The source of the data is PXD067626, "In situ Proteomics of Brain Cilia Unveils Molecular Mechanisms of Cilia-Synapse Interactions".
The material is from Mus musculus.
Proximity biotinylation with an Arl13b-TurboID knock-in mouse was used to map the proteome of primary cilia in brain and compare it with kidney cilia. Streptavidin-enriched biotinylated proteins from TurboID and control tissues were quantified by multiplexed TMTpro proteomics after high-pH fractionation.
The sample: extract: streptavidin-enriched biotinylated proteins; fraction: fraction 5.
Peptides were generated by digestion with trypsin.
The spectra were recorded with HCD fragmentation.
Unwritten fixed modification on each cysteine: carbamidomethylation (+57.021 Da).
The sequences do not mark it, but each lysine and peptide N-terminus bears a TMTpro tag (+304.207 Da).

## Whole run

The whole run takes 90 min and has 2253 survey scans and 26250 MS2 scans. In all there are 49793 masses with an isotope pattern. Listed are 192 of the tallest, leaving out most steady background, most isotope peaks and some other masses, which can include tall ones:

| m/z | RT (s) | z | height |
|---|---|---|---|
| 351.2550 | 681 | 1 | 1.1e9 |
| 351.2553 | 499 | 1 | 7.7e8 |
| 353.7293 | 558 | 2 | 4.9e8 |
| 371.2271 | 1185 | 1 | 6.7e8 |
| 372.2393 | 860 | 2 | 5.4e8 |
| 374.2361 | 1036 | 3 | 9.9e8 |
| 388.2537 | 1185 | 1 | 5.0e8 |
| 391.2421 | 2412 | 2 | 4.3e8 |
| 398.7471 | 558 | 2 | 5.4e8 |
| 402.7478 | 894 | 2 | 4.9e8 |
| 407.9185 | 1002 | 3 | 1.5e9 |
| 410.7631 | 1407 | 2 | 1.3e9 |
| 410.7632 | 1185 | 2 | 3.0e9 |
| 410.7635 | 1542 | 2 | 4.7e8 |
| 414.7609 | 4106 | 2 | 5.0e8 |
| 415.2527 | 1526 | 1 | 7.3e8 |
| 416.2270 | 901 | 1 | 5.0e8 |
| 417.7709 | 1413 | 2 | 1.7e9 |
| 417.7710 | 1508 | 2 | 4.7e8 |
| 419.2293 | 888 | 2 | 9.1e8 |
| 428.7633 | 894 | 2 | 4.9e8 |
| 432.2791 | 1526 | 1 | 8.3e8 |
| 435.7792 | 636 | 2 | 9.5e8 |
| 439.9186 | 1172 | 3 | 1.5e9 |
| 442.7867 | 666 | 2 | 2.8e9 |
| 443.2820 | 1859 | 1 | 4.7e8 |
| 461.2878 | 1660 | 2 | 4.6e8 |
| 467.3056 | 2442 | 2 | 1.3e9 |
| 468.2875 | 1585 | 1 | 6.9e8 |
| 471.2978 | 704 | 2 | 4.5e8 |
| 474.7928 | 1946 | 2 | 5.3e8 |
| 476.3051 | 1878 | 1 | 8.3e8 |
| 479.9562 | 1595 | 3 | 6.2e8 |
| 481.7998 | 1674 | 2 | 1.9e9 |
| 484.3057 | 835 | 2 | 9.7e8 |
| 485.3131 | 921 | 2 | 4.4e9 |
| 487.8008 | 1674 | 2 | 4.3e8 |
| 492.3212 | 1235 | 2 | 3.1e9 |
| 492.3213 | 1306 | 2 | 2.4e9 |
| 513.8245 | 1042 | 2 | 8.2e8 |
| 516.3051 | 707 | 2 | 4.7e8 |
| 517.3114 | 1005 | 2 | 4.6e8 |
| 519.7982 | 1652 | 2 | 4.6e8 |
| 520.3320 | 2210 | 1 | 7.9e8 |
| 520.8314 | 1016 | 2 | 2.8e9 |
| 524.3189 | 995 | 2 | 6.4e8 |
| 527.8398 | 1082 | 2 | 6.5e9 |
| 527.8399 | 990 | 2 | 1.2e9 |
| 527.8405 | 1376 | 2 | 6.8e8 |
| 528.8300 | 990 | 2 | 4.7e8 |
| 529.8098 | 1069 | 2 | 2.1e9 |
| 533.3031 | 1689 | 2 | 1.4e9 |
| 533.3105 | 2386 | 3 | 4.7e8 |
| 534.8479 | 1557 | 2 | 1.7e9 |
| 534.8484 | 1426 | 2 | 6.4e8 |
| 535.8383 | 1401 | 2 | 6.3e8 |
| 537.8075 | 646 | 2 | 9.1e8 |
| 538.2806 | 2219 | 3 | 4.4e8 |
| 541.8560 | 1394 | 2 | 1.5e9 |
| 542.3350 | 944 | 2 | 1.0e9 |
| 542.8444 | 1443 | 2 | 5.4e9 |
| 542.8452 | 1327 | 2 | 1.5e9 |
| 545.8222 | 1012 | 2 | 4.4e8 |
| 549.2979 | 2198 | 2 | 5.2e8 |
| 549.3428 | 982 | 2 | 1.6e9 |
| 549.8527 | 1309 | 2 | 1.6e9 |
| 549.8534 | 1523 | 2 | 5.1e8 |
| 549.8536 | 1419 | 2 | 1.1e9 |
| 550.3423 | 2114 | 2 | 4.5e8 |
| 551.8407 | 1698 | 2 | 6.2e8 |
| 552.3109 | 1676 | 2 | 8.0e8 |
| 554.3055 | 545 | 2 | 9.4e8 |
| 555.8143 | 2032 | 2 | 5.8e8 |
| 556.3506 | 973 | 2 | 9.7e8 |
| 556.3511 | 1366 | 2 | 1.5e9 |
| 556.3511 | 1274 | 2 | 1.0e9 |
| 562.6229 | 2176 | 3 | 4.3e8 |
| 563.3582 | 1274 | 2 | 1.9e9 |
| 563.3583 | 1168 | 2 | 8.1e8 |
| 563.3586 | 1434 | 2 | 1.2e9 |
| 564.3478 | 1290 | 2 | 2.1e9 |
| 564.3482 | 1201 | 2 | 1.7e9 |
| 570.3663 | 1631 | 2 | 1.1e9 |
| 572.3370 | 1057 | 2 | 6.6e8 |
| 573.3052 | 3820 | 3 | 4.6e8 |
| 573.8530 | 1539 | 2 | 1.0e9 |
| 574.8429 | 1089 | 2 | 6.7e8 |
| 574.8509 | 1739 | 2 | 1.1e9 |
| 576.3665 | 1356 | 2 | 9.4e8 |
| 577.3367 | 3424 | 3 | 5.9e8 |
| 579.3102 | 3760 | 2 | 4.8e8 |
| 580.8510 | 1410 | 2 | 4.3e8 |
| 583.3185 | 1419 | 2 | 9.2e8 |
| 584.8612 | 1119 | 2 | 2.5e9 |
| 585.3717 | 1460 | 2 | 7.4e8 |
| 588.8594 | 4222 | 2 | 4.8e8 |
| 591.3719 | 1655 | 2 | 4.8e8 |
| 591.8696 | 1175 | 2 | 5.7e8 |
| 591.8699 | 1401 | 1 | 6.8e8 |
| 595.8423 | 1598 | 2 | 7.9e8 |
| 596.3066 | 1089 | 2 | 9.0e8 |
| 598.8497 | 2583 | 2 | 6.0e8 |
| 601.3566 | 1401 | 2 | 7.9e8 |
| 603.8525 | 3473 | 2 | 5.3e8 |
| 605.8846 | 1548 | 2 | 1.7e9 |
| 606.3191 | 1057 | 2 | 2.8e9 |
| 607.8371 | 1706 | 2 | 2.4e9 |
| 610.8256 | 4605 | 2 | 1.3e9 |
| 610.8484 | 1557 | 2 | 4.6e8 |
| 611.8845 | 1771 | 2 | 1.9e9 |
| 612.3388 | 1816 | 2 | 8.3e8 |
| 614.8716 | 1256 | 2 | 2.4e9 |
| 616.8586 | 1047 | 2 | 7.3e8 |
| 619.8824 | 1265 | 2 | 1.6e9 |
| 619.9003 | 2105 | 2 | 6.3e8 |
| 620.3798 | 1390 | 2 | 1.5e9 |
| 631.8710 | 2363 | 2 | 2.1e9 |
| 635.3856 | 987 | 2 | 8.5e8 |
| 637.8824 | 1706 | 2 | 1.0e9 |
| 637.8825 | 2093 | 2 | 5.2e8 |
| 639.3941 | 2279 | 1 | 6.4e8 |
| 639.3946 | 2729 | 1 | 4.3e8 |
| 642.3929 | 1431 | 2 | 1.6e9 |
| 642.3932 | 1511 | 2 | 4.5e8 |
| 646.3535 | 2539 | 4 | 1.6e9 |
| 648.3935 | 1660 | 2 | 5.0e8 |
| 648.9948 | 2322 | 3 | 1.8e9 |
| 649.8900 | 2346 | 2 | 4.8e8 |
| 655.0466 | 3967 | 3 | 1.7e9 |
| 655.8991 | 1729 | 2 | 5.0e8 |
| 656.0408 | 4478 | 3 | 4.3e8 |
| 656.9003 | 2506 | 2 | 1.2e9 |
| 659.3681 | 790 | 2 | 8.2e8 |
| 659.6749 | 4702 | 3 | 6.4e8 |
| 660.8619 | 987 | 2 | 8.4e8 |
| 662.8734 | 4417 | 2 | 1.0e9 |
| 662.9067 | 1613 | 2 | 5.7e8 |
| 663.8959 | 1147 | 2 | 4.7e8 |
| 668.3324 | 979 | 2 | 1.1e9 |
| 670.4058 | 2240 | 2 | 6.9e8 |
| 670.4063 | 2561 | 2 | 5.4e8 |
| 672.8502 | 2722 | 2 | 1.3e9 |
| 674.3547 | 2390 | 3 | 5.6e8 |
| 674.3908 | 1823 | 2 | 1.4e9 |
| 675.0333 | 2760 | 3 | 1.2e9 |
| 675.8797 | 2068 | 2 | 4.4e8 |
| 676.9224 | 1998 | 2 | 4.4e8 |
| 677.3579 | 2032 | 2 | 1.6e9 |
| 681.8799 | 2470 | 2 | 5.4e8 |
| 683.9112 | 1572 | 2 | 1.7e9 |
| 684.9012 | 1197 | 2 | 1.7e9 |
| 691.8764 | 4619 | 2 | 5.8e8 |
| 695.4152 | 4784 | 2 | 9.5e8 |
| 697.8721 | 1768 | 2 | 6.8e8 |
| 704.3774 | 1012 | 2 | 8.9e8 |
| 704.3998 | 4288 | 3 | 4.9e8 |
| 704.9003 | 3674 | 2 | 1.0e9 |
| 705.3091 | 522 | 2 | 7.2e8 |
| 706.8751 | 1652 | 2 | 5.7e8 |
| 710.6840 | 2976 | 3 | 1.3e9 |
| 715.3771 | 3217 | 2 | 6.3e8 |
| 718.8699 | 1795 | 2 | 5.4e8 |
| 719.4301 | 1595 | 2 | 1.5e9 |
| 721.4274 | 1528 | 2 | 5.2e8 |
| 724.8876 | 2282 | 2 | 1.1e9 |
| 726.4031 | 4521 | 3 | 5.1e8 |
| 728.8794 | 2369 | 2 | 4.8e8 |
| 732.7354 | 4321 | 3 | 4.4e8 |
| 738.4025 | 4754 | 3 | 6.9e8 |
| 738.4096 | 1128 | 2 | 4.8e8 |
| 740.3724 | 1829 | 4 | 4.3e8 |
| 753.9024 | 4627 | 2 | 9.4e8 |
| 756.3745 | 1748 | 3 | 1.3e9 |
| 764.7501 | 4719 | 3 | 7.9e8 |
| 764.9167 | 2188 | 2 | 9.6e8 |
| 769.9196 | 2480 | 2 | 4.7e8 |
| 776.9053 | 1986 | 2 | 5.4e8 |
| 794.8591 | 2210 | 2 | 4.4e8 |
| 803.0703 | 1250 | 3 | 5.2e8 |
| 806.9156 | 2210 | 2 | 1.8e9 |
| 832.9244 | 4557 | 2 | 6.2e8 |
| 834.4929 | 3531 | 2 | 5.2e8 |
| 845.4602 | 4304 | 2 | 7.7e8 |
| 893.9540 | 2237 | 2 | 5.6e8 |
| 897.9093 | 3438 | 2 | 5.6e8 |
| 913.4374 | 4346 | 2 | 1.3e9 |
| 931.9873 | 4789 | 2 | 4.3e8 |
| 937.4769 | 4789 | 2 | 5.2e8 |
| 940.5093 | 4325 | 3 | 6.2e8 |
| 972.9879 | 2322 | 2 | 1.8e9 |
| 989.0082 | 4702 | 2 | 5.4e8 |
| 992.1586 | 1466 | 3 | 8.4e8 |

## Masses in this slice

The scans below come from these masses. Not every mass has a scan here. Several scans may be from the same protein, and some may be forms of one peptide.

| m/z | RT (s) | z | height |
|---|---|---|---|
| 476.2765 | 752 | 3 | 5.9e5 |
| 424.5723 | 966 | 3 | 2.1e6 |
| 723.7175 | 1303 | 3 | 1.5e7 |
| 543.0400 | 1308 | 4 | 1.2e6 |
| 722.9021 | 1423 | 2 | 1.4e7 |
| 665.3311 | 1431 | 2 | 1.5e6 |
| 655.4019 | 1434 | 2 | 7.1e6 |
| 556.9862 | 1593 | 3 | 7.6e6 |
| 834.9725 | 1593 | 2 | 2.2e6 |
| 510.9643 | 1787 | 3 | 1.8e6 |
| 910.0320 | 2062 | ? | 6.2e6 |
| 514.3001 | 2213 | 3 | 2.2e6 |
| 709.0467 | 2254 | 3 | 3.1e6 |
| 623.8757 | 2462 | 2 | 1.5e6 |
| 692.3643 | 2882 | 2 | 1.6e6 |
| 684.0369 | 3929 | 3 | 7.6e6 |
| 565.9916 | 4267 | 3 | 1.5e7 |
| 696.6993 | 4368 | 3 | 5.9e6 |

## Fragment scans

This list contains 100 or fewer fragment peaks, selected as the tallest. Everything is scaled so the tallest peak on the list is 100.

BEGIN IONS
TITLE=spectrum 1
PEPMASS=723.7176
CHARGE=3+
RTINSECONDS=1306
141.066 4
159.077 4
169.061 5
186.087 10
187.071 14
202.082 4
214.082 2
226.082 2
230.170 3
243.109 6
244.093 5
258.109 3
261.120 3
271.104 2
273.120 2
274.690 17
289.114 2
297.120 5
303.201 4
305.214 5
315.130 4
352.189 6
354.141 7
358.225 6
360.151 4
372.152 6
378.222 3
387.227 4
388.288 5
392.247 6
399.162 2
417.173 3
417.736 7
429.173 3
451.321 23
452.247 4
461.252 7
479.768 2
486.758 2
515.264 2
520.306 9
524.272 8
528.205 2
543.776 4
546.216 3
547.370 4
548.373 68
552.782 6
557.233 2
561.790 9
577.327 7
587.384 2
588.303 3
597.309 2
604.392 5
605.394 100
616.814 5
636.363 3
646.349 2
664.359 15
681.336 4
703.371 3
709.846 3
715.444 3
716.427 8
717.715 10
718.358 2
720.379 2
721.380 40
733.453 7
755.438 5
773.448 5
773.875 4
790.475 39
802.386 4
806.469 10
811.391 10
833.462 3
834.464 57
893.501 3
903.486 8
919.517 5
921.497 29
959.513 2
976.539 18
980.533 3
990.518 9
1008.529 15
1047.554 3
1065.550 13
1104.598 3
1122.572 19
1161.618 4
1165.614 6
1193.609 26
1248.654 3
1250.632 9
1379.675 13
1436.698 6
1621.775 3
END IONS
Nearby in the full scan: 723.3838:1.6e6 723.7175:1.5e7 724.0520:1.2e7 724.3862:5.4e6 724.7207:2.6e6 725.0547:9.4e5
Peak assignments:
m/z 605.394: y3
m/z 548.373: y2
m/z 834.464: b6
m/z 721.380: b5
m/z 790.475: y5
m/z 921.497: b7
m/z 1193.609: b11
m/z 451.321: y1
m/z 1122.572: b10
m/z 976.539: y7
m/z 274.690: y2(2+)
m/z 1008.529: b8
m/z 664.359: b4
m/z 187.071: internal GE
m/z 1379.675: b13
m/z 1065.550: b9
m/z 806.469: a6
m/z 186.087: internal QG
m/z 717.715: parent-H2O(3+)
m/z 520.306: b2
m/z 1250.632: b12
m/z 990.518: b8-H2O
m/z 716.427: y4-NH3
m/z 903.486: b7-H2O
m/z 577.327: b3
m/z 733.453: y4
m/z 372.152: internal GEGQ
m/z 243.109: internal GQG
m/z 1436.698: b14
m/z 392.247: b1
m/z 1165.614: a11
m/z 773.448: y5-NH3
m/z 169.061: internal GE-H2O
m/z 297.120: internal EGQ-H2O
m/z 919.517: y6
m/z 305.214: whole tag
m/z 244.093: internal GEG
m/z 1161.618: y10
m/z 387.227: y5-NH3(2+)
m/z 159.077: internal GE-CO
m/z 315.130: internal EGQ
m/z 303.201: y3(2+)
m/z 202.082: internal GSG
m/z 703.371: b5-H2O
m/z 1104.598: y9
m/z 715.444: y4-H2O
m/z 1248.654: y11
m/z 980.533: a8
m/z 1621.775: b16
m/z 636.363: a4
m/z 258.109: internal AGE
m/z 893.501: a7
m/z 273.120: internal QGS
m/z 226.082: internal GEG-H2O
m/z 479.768: y7-H2O(2+)
m/z 289.114: internal SSGG
m/z 646.349: b4-H2O
m/z 959.513: y7-NH3
m/z 587.384: y3-H2O
Plausible peptides:
1. SQGSGLSSGGAGEGQGPK (near certain, 99%)
Source protein: Bifunctional glutamate/proline--tRNA ligase (Eprs1, Q8CGC7)

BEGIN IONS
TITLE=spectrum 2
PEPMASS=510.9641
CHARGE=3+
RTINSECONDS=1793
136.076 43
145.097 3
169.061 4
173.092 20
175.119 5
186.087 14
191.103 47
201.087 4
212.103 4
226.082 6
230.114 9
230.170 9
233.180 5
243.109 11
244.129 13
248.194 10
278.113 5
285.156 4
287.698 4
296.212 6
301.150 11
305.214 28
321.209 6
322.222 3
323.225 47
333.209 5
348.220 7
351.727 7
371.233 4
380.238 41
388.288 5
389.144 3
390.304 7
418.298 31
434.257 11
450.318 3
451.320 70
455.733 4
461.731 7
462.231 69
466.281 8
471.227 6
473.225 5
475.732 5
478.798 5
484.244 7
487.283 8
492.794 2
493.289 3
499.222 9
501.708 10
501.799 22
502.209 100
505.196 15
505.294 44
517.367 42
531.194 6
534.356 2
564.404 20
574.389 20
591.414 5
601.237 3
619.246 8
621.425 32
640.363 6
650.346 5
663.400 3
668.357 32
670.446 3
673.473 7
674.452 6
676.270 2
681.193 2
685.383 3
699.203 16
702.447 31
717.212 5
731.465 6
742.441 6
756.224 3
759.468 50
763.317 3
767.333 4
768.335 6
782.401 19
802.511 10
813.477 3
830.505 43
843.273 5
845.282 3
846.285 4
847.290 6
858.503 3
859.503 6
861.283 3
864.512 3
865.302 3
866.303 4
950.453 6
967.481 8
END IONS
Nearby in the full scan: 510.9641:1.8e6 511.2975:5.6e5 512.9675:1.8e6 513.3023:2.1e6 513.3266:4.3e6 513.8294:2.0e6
Peak assignments:
m/z 451.320: y1
m/z 505.294: b2
m/z 136.076: imm Y
m/z 621.425: y3
m/z 668.357: b3
m/z 305.214: whole tag
m/z 564.404: y2
m/z 782.401: b4
m/z 434.257: b1
m/z 487.283: b2-H2O
m/z 967.481: b6
m/z 950.453: b6-NH3
m/z 640.363: a3
m/z 650.346: b3-H2O
Plausible peptides:
1. EAYNQGLK (near certain, 99%)
Source protein: Pre-mRNA-processing factor 6 (Prpf6, Q91YR7)

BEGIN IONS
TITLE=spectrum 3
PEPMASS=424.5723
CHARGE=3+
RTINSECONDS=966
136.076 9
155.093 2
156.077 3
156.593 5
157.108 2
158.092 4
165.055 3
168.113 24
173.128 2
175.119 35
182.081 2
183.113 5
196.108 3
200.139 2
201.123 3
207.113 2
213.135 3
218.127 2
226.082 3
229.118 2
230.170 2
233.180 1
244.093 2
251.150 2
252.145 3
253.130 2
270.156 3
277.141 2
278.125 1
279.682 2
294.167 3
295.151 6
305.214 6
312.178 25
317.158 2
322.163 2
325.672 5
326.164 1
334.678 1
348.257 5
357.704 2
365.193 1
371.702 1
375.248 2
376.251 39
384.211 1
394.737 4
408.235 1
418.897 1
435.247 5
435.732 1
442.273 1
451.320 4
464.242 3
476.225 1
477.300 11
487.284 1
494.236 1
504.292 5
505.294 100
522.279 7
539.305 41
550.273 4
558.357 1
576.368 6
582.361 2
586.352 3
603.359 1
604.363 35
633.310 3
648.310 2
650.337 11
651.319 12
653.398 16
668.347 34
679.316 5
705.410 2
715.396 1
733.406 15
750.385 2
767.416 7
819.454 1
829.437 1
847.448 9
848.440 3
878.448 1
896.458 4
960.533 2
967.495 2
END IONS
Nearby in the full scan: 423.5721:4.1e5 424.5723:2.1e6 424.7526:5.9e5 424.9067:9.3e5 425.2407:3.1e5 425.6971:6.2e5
Peak assignments:
m/z 505.294: b2
m/z 539.305: y4
m/z 376.251: b1
m/z 175.119: y1
m/z 604.363: b3
m/z 668.347: y5
m/z 312.178: y2
m/z 733.406: b4
m/z 651.319: y5-NH3
m/z 650.337: y5-H2O
m/z 477.300: a2
m/z 847.448: b5
m/z 522.279: y4-NH3
m/z 767.416: y6
m/z 305.214: whole tag
m/z 295.151: y2-NH3
m/z 576.368: a3
m/z 156.593: y2(2+)
m/z 348.257: a1
m/z 325.672: y5-H2O(2+)
m/z 158.092: y1-NH3
m/z 896.458: y7
m/z 201.123: internal EV-CO
m/z 226.082: internal EN-H2O
m/z 213.135: y3(2+)
m/z 294.167: y2-H2O
m/z 586.352: b3-H2O
m/z 270.156: y4(2+)
m/z 229.118: internal EV
m/z 251.150: internal LH
m/z 705.410: a4
m/z 157.108: y1-H2O
m/z 960.533: b6
m/z 244.093: internal EN
m/z 750.385: y6-NH3
m/z 715.396: b4-H2O
m/z 408.235: y3-NH3
m/z 878.448: y7-H2O
m/z 384.211: y6(2+)
m/z 418.897: parent-NH3(3+)
m/z 829.437: b5-H2O
m/z 365.193: internal NLH
m/z 819.454: a5
m/z 494.236: internal ENLH
m/z 334.678: y5(2+)
m/z 326.164: y5-NH3(2+)
m/z 487.284: b2-H2O
Plausible peptides:
1. AEVENLHR (near certain, 99%)
Source protein: Myelin-oligodendrocyte glycoprotein (Mog, Q61885)

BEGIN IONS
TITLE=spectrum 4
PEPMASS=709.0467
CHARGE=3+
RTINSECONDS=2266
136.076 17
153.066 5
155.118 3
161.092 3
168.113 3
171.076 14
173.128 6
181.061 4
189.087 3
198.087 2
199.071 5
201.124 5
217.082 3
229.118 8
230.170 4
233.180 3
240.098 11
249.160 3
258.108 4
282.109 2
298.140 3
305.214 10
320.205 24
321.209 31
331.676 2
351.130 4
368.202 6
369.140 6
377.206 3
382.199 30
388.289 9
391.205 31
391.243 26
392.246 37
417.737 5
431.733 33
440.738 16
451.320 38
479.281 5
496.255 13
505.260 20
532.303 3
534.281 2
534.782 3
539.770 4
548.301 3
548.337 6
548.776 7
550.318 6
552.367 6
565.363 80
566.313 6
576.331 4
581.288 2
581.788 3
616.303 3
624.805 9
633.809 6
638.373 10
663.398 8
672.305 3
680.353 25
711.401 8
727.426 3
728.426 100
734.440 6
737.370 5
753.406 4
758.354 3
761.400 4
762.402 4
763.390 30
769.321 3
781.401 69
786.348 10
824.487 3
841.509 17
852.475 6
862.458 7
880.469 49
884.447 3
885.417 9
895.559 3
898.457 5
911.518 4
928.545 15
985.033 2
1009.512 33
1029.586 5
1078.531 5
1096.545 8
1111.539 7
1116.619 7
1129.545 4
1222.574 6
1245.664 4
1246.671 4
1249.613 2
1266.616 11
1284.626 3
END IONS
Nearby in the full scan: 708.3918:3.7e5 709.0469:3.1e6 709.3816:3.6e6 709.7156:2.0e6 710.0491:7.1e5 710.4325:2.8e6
Peak assignments:
m/z 728.426: y3
m/z 565.363: y2
m/z 781.401: b5
m/z 880.469: b6
m/z 451.320: y1
m/z 392.246: b1
m/z 1009.512: b7
m/z 763.390: b5-H2O
m/z 680.353: b4
m/z 136.076: imm Y
m/z 841.509: y4
m/z 928.545: y5
m/z 171.076: internal ST-H2O
m/z 1266.616: b10-H2O
m/z 305.214: whole tag
m/z 1096.545: b8
m/z 711.401: y3-NH3
m/z 229.118: internal VE
m/z 862.458: b6-H2O
m/z 1116.619: y7
m/z 173.128: internal TV-CO
m/z 566.313: b3
m/z 548.337: y2-NH3
m/z 852.475: a6
m/z 1078.531: b8-H2O
m/z 479.281: b2
m/z 201.124: internal TV
m/z 199.071: internal ES-H2O
m/z 1029.586: y6
m/z 1246.671: y8 iso1
m/z 1245.664: y8
m/z 753.406: a5
m/z 911.518: y5-NH3
m/z 217.082: internal ES
m/z 548.301: b3-H2O
m/z 189.087: internal ST
m/z 1284.626: b10
m/z 824.487: y4-NH3
m/z 161.092: internal ST-CO
Plausible peptides:
1. SSSNTVESTSLYNK (near certain, 99%)
Source protein: Bifunctional glutamate/proline--tRNA ligase (Eprs1, Q8CGC7)

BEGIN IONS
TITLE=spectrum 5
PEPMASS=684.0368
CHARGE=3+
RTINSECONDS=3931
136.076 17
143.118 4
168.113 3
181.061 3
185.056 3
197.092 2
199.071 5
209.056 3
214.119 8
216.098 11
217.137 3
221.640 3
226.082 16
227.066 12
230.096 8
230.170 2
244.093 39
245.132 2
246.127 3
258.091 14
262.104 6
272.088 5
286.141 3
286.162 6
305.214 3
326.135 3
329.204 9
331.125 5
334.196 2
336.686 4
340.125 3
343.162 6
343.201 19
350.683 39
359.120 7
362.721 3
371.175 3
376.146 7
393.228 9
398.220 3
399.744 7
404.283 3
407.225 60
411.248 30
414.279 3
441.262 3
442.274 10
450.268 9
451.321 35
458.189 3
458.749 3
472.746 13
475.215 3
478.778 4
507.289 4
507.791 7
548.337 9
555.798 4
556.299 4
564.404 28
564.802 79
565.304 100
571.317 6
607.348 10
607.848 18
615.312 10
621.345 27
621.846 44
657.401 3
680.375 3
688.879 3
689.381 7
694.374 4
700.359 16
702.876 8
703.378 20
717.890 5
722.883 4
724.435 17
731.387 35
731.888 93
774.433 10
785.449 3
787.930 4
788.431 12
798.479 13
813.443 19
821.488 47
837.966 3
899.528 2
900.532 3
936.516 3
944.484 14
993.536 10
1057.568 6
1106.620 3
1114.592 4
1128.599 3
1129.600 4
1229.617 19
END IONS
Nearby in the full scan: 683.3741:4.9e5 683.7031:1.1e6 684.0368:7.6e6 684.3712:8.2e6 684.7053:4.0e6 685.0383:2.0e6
Peak assignments:
m/z 731.888: y10-NH3(2+)
m/z 407.225: b4(2+)
m/z 821.488: y4
m/z 350.683: b3(2+)
m/z 731.387: y10-H2O(2+)
m/z 451.321: y1
m/z 411.248: y4(2+)
m/z 564.404: y2
m/z 1229.617: b8
m/z 813.443: b4
m/z 724.435: y3
m/z 700.359: b3
m/z 944.484: b5
m/z 258.091: internal PC
m/z 472.746: b5(2+)
m/z 615.312: b8(2+)
m/z 442.274: b1
m/z 993.536: y6
m/z 230.096: internal PC-CO
m/z 286.162: b2(2+)
m/z 571.317: b2
m/z 1057.568: b6
m/z 1114.592: b7
m/z 936.516: y5
m/z 362.721: y3(2+)
m/z 305.214: whole tag
m/z 1106.620: y7
m/z 217.137: internal LM-CO
m/z 286.141: internal LGD
m/z 785.449: a4
m/z 414.279: a1
m/z 371.175: internal PCL
m/z 398.220: b4-H2O(2+)
m/z 221.640: b1(2+)
m/z 245.132: internal LM
Plausible peptides:
1. HEELMLGDPCLK (near certain, 99%)
Source protein: Bifunctional glutamate/proline--tRNA ligase (Eprs1, Q8CGC7)

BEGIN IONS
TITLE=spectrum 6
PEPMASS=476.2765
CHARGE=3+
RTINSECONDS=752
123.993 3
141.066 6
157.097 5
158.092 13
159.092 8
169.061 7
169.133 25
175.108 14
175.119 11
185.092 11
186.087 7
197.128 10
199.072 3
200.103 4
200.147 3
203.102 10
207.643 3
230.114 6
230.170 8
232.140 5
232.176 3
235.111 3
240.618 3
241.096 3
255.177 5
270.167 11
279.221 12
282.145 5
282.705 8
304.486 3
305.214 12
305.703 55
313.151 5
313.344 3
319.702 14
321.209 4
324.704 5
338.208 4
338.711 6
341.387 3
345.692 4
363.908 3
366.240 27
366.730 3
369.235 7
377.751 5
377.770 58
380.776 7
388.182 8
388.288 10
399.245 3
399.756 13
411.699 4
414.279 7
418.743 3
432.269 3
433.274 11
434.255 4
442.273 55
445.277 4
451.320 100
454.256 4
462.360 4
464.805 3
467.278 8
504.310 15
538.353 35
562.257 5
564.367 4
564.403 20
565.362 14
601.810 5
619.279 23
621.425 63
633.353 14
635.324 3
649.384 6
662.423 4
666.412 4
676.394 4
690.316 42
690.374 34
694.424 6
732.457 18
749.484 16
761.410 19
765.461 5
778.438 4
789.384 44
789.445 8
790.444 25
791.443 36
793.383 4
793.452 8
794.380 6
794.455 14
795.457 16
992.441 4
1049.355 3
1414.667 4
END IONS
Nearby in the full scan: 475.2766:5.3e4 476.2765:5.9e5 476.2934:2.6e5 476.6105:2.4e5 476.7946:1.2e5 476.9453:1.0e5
Peak assignments:
m/z 451.320: y1
m/z 538.353: y2
m/z 690.374: b4
m/z 761.410: b5
m/z 504.310: b2
m/z 633.353: b3
m/z 305.214: whole tag
m/z 433.274: b1
m/z 649.384: y3-NH3
m/z 324.704: y3-H2O(2+)
m/z 666.412: y3
Plausible peptides:
1. QAEGAQSK (near certain, 99%)
Source protein: Phosphatidylinositol 4-phosphate 5-kinase type-1 gamma (Pip5k1c, O70161)

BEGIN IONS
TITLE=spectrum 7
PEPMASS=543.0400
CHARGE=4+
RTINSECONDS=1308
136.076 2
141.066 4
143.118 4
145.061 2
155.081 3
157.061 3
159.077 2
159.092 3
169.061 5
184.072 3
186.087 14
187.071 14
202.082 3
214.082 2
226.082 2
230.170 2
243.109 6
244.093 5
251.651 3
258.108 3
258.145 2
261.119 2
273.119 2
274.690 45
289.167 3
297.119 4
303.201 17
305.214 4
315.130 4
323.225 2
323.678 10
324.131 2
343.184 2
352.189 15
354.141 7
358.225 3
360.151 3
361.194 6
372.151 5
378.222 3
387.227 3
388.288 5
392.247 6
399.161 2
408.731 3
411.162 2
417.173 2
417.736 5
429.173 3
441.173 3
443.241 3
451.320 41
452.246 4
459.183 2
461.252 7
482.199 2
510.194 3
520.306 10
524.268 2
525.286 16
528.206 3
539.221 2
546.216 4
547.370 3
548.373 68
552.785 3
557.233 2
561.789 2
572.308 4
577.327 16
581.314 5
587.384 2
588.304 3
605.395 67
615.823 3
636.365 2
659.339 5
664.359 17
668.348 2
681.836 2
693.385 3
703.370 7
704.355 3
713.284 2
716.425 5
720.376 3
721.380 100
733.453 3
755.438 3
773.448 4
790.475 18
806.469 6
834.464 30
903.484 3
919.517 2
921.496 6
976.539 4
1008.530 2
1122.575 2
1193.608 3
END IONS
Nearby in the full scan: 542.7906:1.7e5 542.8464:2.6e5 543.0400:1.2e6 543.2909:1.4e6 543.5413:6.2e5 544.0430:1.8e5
Same neutral mass as scan 1, at another charge and at about the same time. Recurring here: scan 1's y2, y2(2+), y3, y3(2+), y4, y5, y6 and y7.
Peak assignments:
m/z 721.380: b5
m/z 548.373: y2
m/z 605.395: y3
m/z 274.690: y2(2+)
m/z 451.320: y1
m/z 834.464: b6
m/z 790.475: y5
m/z 664.359: b4
m/z 303.201: y3(2+)
m/z 577.327: b3
m/z 186.087: internal QG
m/z 187.071: internal GE
m/z 520.306: b2
m/z 703.370: b5-H2O
m/z 392.247: b1
m/z 806.469: a6
m/z 921.496: b7
m/z 243.109: internal GQG
m/z 716.425: y4-NH3
m/z 581.314: y10(2+)
m/z 169.061: internal GE-H2O
m/z 659.339: y12-H2O(2+)
m/z 372.151: internal GEGQ
m/z 244.093: internal GEG
m/z 976.539: y7
m/z 297.119: internal EGQ-H2O
m/z 572.308: y10-H2O(2+)
m/z 773.448: y5-NH3
m/z 305.214: whole tag
m/z 315.130: internal EGQ
m/z 155.081: internal GP
m/z 387.227: y5-NH3(2+)
m/z 903.484: b7-H2O
m/z 202.082: internal GSG
m/z 1193.608: b11
m/z 615.823: y11-H2O(2+)
m/z 258.108: internal AGE
m/z 704.355: b5-NH3
m/z 693.385: a5
m/z 733.453: y4
m/z 184.072: internal GSG-H2O
m/z 1008.530: b8
m/z 1122.575: b10
m/z 636.365: a4
m/z 668.348: y12(2+)
m/z 159.077: internal GE-CO
m/z 226.082: internal GEG-H2O
m/z 587.384: y3-H2O
m/z 145.061: internal GS
m/z 273.119: internal QGS
m/z 258.145: internal SGL
m/z 919.517: y6
Plausible peptides:
1. SQGSGLSSGGAGEGQGPK (near certain, 99%)
Source protein: Bifunctional glutamate/proline--tRNA ligase (Eprs1, Q8CGC7)

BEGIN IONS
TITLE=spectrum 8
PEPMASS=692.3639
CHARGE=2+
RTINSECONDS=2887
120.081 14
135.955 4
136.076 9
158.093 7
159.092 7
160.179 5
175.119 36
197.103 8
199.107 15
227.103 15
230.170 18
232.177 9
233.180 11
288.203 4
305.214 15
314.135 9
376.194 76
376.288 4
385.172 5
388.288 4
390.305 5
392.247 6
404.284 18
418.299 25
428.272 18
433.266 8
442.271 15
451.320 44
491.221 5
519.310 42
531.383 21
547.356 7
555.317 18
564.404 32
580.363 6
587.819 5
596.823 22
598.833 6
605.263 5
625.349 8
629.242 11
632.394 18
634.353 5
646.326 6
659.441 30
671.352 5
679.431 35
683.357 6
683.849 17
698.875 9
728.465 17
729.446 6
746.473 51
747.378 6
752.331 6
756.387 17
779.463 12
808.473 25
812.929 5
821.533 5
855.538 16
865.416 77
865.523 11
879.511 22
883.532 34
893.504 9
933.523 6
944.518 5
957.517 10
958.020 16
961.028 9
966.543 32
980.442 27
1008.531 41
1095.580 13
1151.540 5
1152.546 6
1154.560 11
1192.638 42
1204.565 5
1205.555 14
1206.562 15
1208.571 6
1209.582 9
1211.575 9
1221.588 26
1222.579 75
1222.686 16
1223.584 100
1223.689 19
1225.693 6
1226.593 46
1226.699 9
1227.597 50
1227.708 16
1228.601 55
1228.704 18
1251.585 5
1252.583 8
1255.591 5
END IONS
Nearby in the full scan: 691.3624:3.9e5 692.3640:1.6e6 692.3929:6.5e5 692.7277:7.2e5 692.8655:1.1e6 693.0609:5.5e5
Peak assignments:
m/z 865.416: y7
m/z 376.194: y3
m/z 519.310: b2
m/z 1008.531: b6
m/z 175.119: y1
m/z 980.442: y8
m/z 404.284: b1
m/z 632.394: b3
m/z 683.849: parent-NH3(2+)
m/z 305.214: whole tag
m/z 120.081: imm F
m/z 779.463: b4
m/z 893.504: b5
m/z 158.093: y1-NH3
m/z 752.331: y6
m/z 683.357: parent-H2O(2+)
m/z 491.221: y4
m/z 605.263: y5
m/z 376.288: a1
Plausible peptides:
1. VDLFNDSNR (near certain, 99%)
Source protein: C2 domain-containing protein 5 (C2cd5, Q7TPS5)
Another precursor seems to contribute: LIQSHPESAEDLK [z=3] - y1 451.320, b2 531.383, y2 564.404, b3 659.441, y3 679.431, b4 746.473, y4 808.473, y5 879.511, b5 883.532, y6 966.543, y7 1095.580, y8 1192.638

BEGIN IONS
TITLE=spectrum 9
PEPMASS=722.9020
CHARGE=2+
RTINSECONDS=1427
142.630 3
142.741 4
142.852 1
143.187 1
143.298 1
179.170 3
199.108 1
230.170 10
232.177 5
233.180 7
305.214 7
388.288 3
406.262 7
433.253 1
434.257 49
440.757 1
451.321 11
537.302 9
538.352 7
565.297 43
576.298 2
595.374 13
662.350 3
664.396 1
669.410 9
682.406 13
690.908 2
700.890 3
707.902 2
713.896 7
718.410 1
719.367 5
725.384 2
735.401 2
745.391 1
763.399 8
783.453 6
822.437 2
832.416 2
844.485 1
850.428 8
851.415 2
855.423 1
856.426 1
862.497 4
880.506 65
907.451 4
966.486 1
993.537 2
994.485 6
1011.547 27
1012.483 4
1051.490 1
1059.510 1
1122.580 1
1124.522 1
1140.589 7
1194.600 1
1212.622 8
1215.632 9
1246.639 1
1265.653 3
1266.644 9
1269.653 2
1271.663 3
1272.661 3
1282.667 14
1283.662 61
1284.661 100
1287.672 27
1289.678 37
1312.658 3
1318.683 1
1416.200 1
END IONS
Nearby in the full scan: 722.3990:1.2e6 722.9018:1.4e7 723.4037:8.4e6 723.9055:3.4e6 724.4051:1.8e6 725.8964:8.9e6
Peak assignments:
m/z 880.506: y6
m/z 434.257: b1
m/z 565.297: b2
m/z 1011.547: y7
m/z 682.406: y4
m/z 595.374: y3
m/z 451.321: y1
m/z 537.302: a2
m/z 763.399: b4
m/z 850.428: b5
m/z 305.214: whole tag
m/z 406.262: a1
m/z 713.896: parent-H2O(2+)
m/z 538.352: y2
m/z 783.453: y5
m/z 994.485: b7
m/z 907.451: b6
m/z 862.497: y6-H2O
m/z 662.350: b3
m/z 822.437: a5
m/z 993.537: y7-H2O
m/z 832.416: b5-H2O
m/z 735.401: a4
m/z 440.757: y6(2+)
m/z 966.486: a7
m/z 745.391: b4-H2O
m/z 199.108: internal PT
m/z 664.396: y4-H2O
Plausible peptides:
1. EMPTSGSK (near certain, 99%)
Source protein: Bifunctional glutamate/proline--tRNA ligase (Eprs1, Q8CGC7)

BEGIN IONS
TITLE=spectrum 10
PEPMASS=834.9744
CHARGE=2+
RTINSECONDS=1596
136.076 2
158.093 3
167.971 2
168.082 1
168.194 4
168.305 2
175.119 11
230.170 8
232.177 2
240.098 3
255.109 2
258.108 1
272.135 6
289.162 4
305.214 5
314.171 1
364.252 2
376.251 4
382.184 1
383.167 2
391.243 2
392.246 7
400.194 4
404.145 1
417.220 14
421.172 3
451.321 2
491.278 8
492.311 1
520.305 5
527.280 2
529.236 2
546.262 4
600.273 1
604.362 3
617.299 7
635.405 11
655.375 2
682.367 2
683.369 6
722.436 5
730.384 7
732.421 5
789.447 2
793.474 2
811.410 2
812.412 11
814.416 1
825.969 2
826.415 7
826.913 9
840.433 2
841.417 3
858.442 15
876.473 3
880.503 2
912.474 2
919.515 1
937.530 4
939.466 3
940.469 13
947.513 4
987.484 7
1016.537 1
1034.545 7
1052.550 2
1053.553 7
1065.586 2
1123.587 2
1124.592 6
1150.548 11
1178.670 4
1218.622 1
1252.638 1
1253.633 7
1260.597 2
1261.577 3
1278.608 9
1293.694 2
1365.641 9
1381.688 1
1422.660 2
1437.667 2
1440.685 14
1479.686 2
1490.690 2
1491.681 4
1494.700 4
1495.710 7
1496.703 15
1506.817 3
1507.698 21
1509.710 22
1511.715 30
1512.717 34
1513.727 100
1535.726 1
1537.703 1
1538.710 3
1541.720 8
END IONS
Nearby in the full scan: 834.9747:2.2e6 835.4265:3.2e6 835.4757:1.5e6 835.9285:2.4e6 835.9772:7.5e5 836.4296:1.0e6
Peak assignments:
m/z 635.405: y3
m/z 491.278: b2
m/z 1034.545: b8
m/z 732.421: b4
m/z 722.436: y4
m/z 305.214: whole tag
m/z 937.530: y7
m/z 947.513: b7
m/z 1178.670: y9
m/z 376.251: b1
m/z 604.362: b3
m/z 876.473: b6
m/z 451.321: y1
m/z 825.969: parent-H2O(2+)
m/z 793.474: y5
m/z 1065.586: y8
m/z 789.447: b5
m/z 880.503: y6
m/z 1293.694: y10
m/z 1016.537: b8-H2O
m/z 919.515: y7-H2O
m/z 1218.622: b10
Plausible peptides:
1. ADLQGSASPSK (very likely, 90%)
Source protein: Phosphofurin acidic cluster sorting protein 1 (Pacs1, Q8K212)

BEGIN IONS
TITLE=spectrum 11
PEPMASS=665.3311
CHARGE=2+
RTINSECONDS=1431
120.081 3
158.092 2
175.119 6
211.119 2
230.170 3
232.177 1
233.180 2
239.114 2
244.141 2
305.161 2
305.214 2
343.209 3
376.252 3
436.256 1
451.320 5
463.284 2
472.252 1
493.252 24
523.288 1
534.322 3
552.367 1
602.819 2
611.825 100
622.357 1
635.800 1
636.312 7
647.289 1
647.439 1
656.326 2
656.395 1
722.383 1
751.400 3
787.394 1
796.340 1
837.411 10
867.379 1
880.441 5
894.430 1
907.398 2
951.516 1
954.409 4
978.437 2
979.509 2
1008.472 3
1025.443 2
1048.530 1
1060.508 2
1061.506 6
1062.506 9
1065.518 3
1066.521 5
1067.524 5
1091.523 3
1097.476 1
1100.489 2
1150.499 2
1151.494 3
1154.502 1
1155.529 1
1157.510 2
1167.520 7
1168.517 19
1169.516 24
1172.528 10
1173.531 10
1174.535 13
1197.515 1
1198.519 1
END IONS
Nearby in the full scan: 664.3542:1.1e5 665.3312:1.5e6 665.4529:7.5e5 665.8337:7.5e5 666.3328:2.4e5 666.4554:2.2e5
Peak assignments:
m/z 493.252: y4
m/z 837.411: b6
m/z 175.119: y1
m/z 954.409: y9
m/z 376.252: b1
m/z 534.322: b3
m/z 120.081: imm F
m/z 1008.472: b8
m/z 158.092: y1-NH3
m/z 305.161: y2-NH3
m/z 305.214: whole tag
m/z 656.326: parent-H2O(2+)
m/z 463.284: b2
m/z 796.340: y7
m/z 894.430: b7
m/z 867.379: y8
m/z 647.289: y6-H2O
m/z 722.383: b5
Plausible peptides:
1. ASAMGDGNFR (near certain, 99%)
Source protein: C2 domain-containing protein 5 (C2cd5, Q7TPS5)

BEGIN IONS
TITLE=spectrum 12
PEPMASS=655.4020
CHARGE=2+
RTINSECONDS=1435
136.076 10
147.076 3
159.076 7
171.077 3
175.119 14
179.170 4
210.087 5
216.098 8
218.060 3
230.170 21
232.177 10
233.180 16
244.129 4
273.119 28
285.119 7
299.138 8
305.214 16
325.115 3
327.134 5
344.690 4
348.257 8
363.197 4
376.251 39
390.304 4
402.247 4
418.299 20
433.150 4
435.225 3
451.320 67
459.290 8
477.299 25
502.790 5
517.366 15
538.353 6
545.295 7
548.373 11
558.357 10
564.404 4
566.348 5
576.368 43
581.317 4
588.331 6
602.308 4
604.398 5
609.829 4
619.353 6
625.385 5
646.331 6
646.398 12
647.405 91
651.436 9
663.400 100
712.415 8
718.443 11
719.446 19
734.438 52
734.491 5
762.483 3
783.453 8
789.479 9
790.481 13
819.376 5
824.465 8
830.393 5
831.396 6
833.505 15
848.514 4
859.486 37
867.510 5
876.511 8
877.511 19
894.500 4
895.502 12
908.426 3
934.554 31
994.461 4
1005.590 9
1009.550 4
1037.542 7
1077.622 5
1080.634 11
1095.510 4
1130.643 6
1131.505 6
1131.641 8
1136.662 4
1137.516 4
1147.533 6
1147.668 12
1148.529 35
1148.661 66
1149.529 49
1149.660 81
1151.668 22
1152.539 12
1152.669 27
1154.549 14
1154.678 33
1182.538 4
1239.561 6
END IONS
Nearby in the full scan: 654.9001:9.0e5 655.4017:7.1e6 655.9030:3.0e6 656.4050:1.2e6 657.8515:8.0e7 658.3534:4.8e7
Peak assignments:
m/z 663.400: y3
m/z 647.405: b4
m/z 451.320: y1
m/z 734.438: y4
m/z 576.368: b3
m/z 376.251: b1
m/z 859.486: b6
m/z 934.554: y6
m/z 477.299: b2
m/z 305.214: whole tag
m/z 833.505: y5
m/z 646.398: parent-H2O(2+)
m/z 548.373: a3
m/z 558.357: b3-H2O
m/z 348.257: a1
m/z 459.290: b2-H2O
m/z 566.348: y2
Plausible peptides:
1. ATVAPDK (near certain, 99%)
Source protein: Bifunctional glutamate/proline--tRNA ligase (Eprs1, Q8CGC7)

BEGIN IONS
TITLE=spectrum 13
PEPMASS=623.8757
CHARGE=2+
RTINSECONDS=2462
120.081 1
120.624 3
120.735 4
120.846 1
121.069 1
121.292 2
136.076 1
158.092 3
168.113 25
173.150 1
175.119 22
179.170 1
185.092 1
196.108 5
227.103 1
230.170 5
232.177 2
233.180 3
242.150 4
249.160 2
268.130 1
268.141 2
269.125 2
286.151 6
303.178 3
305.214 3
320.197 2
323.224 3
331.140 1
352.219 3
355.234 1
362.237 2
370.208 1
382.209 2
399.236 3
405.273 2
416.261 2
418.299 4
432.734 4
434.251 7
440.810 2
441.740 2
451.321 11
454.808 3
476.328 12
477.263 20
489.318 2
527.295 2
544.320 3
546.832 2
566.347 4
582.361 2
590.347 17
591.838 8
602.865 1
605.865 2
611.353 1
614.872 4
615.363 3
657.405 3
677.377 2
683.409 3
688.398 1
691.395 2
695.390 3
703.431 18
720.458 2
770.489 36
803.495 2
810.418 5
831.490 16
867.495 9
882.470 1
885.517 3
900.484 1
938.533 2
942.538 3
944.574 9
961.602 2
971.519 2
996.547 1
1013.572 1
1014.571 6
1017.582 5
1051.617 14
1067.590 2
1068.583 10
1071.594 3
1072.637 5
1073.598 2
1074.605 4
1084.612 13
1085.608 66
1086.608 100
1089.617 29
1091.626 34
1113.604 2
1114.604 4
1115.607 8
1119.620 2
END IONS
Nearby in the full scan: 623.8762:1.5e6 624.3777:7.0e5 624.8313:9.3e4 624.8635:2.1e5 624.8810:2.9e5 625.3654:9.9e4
Peak assignments:
m/z 770.489: y6
m/z 175.119: y1
m/z 477.263: b2
m/z 703.431: b4
m/z 590.347: b3
m/z 831.490: b5
m/z 944.574: b6
m/z 286.151: y2-NH3
m/z 1072.637: b7
m/z 614.872: parent-H2O(2+)
m/z 158.092: y1-NH3
m/z 305.214: whole tag
m/z 544.320: y4
m/z 615.363: parent-NH3(2+)
m/z 885.517: y7
m/z 303.178: y2
m/z 657.405: y5
m/z 399.236: y3-NH3
m/z 803.495: a5
m/z 416.261: y3
m/z 527.295: y4-NH3
m/z 362.237: b1
m/z 370.208: internal QLQ
m/z 355.234: internal IIQ
Plausible peptides:
1. GDIIQLQR (near certain, 99%)
Source protein: Bifunctional glutamate/proline--tRNA ligase (Eprs1, Q8CGC7)

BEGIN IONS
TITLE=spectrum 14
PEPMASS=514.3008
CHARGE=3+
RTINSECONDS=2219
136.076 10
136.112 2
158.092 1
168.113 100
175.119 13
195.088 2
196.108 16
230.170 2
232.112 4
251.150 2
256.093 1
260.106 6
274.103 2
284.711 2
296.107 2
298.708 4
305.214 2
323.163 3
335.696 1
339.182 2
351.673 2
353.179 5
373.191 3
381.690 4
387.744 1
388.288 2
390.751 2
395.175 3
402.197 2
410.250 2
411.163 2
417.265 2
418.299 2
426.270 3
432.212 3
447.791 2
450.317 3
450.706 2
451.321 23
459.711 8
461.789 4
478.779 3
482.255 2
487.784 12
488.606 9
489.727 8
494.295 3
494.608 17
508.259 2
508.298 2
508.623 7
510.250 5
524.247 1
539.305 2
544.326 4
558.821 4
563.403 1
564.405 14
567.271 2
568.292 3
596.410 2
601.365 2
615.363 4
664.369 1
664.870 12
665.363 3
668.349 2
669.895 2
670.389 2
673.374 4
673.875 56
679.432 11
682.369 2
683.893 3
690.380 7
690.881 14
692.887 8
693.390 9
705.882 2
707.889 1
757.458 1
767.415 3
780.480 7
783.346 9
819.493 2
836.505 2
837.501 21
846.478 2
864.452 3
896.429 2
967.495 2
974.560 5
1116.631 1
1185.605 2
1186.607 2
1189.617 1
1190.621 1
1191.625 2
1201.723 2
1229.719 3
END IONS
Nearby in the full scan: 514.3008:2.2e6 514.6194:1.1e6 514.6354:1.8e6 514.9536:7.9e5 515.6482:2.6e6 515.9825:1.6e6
Relative to scan 3, the neutral mass is about 269.19 Da heavier. Recurring here: that scan's y1, y4, y5 and y6. Shifted by that mass: that scan's b5 to 1116.631 (b7 here), b6 to 1229.719 (b8 here).
Peak assignments:
m/z 175.119: y1
m/z 508.623: parent-NH3(3+)
m/z 558.821: b7(2+)
m/z 615.363: b8(2+)
m/z 683.893: b9(2+)
m/z 767.415: y6
m/z 1229.719: b8
m/z 539.305: y4
m/z 418.299: b1
m/z 508.298: parent-H2O(3+)
m/z 305.214: whole tag
m/z 967.495: y8
m/z 1201.723: a8
m/z 668.349: y5
m/z 387.744: b4(2+)
m/z 158.092: y1-NH3
m/z 757.458: b4-NH3
m/z 1116.631: b7
Plausible peptides:
1. LRAEVENLHR (very likely, 90%)
Source protein: Myelin-oligodendrocyte glycoprotein (Mog, Q61885)

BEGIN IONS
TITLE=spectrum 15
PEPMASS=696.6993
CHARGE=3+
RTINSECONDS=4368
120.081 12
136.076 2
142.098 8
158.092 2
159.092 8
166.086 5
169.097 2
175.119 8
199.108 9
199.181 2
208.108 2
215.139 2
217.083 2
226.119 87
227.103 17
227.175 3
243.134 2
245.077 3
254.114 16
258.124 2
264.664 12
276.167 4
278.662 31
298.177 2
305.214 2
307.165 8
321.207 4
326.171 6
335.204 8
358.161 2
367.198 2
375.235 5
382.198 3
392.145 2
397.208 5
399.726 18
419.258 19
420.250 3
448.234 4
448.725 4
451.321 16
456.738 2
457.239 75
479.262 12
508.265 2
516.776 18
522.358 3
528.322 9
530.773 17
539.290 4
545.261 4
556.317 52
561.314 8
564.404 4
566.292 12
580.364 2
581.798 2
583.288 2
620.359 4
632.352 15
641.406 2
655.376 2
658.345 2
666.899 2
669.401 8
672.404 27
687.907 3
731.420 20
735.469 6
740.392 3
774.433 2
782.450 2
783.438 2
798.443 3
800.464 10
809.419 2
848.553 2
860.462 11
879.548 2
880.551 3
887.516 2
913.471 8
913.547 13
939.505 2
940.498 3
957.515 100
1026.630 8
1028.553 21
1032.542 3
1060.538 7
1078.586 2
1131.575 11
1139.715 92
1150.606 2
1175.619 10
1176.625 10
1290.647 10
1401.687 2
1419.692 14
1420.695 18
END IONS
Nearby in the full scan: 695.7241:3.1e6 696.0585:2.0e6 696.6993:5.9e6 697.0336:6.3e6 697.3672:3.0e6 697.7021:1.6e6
Peak assignments:
m/z 957.515: y8
m/z 457.239: b5(2+)
m/z 556.317: b2
m/z 278.662: b2(2+)
m/z 1028.553: y9
m/z 731.420: y6
m/z 419.258: b1
m/z 399.726: b4(2+)
m/z 1420.695: y12 iso1
m/z 530.773: b6(2+)
m/z 227.103: internal PE
m/z 632.352: y5
m/z 1419.692: y12
m/z 479.262: y8(2+)
m/z 566.292: b7(2+)
m/z 120.081: imm F
m/z 860.462: y7
m/z 1131.575: b7
m/z 1290.647: y11
m/z 1176.625: y10 iso1
m/z 1175.619: y10
m/z 528.322: a2
m/z 199.108: internal PE-CO
m/z 175.119: y1
m/z 669.401: b3
m/z 159.092: imm W
m/z 335.204: b3(2+)
m/z 913.471: b5
m/z 561.314: y4
m/z 1060.538: b6
m/z 326.171: internal PEV
m/z 397.208: internal APEV
m/z 375.235: y3
m/z 448.725: b5-NH3(2+)
m/z 448.234: b5-H2O(2+)
m/z 539.290: b2-NH3
m/z 276.167: y2
m/z 940.498: y8-NH3
m/z 245.077: internal ED
m/z 798.443: b4
m/z 1032.542: a6
m/z 358.161: internal IED
m/z 1401.687: y12-H2O
m/z 583.288: internal PEVAW
m/z 258.124: internal AW
m/z 305.214: whole tag
m/z 243.134: internal IE
m/z 641.406: a3
m/z 215.139: internal IE-CO
m/z 158.092: y1-NH3
m/z 169.097: internal AP
m/z 392.145: internal EDF
m/z 217.083: internal ED-CO
m/z 939.505: y8-H2O
Plausible peptides:
1. NHIEDFAPEVAWVTR (near certain, 99%)
Source protein: Bifunctional glutamate/proline--tRNA ligase (Eprs1, Q8CGC7)

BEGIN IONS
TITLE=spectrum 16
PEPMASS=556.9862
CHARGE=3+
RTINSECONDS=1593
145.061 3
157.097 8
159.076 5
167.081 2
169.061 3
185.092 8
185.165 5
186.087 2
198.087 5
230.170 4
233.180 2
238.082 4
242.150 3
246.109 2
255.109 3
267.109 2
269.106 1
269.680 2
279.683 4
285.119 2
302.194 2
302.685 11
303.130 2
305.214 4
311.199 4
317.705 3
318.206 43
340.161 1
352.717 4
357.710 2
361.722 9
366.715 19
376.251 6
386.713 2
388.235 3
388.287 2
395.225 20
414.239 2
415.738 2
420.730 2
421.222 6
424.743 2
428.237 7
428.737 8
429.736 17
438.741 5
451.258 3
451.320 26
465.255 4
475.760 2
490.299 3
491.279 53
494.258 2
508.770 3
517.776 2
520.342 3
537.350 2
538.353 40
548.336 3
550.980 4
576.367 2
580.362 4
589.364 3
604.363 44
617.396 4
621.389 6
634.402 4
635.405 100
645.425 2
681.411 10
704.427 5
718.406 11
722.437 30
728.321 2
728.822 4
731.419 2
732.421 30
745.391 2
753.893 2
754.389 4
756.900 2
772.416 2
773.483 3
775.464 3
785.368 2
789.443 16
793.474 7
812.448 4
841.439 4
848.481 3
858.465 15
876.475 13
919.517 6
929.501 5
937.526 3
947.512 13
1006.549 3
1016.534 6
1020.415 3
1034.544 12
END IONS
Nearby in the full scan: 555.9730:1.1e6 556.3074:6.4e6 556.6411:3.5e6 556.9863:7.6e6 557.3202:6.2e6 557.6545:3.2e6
The same neutral mass as scan 10, in a different charge state and at about the same time. The peaks in common include scan 10's b6, b7, b8, y1, y3, y4, y5 and y7.
Peak assignments:
m/z 635.405: y3
m/z 491.279: b2
m/z 604.363: b3
m/z 318.206: y3(2+)
m/z 538.353: y2
m/z 732.421: b4
m/z 722.437: y4
m/z 451.320: y1
m/z 789.443: b5
m/z 858.465: b6-H2O
m/z 876.475: b6
m/z 947.512: b7
m/z 1034.544: b8
m/z 361.722: y4(2+)
m/z 185.092: internal SP
m/z 157.097: internal SP-CO
m/z 793.474: y5
m/z 919.517: y7-H2O
m/z 376.251: b1
m/z 1016.534: b8-H2O
m/z 929.501: b7-H2O
m/z 159.076: internal SA
m/z 704.427: y4-H2O
m/z 550.980: parent-H2O(3+)
m/z 352.717: y4-H2O(2+)
m/z 305.214: whole tag
m/z 617.396: y3-H2O
m/z 520.342: y2-H2O
m/z 937.526: y7
m/z 848.481: a6
m/z 775.464: y5-H2O
m/z 242.150: internal LQ
m/z 1006.549: a8
m/z 388.235: y5-H2O(2+)
m/z 145.061: internal GS
m/z 303.130: internal GSAS
m/z 246.109: internal SAS
m/z 167.081: internal SP-H2O
m/z 186.087: internal QG
m/z 772.416: b5-NH3
m/z 576.367: a3
m/z 269.680: y2(2+)
Plausible peptides:
1. ADLQGSASPSK (near certain, 99%)
Source protein: Phosphofurin acidic cluster sorting protein 1 (Pacs1, Q8K212)

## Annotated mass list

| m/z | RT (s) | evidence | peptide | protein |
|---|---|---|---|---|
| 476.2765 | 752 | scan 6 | QAEGAQSK | Pip5k1c |
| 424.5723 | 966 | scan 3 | AEVENLHR | Mog |
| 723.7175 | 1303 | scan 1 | SQGSGLSSGGAGEGQGPK | Eprs1 |
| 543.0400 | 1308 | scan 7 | SQGSGLSSGGAGEGQGPK | Eprs1 |
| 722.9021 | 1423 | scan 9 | EMPTSGSK | Eprs1 |
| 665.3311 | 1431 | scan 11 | ASAMGDGNFR | C2cd5 |
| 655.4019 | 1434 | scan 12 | ATVAPDK | Eprs1 |
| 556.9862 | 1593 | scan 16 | ADLQGSASPSK | Pacs1 |
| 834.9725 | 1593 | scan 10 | ADLQGSASPSK | Pacs1 |
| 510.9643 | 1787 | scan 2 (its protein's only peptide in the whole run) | EAYNQGLK | Prpf6 (rests on one peptide) |
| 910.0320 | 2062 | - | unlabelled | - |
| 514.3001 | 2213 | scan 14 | LRAEVENLHR | Mog |
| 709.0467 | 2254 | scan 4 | SSSNTVESTSLYNK | Eprs1 |
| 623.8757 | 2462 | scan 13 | GDIIQLQR | Eprs1 |
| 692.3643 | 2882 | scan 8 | VDLFNDSNR | C2cd5 |
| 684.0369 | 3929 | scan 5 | HEELMLGDPCLK | Eprs1 |
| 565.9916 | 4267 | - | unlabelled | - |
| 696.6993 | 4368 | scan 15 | NHIEDFAPEVAWVTR | Eprs1 |

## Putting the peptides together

- Scans 1, 4, 5, 7, 9, 12, 13 and 15: 7 peptides of Bifunctional glutamate/proline--tRNA ligase (Eprs1, Q8CGC7). These scans cover residues 174-180, 651-662, 667-674, 709-716, 816-829, 992-1009 and 1092-1106 of its 1512 residues.
- Scans 3 and 14: 2 peptides of Myelin-oligodendrocyte glycoprotein (Mog, Q61885). These scans cover residues 185-194 of its 246 residues.
- Scans 8 and 11: 2 peptides of C2 domain-containing protein 5 (C2cd5, Q7TPS5). These scans cover residues 128-136 and 868-877 of its 1016 residues.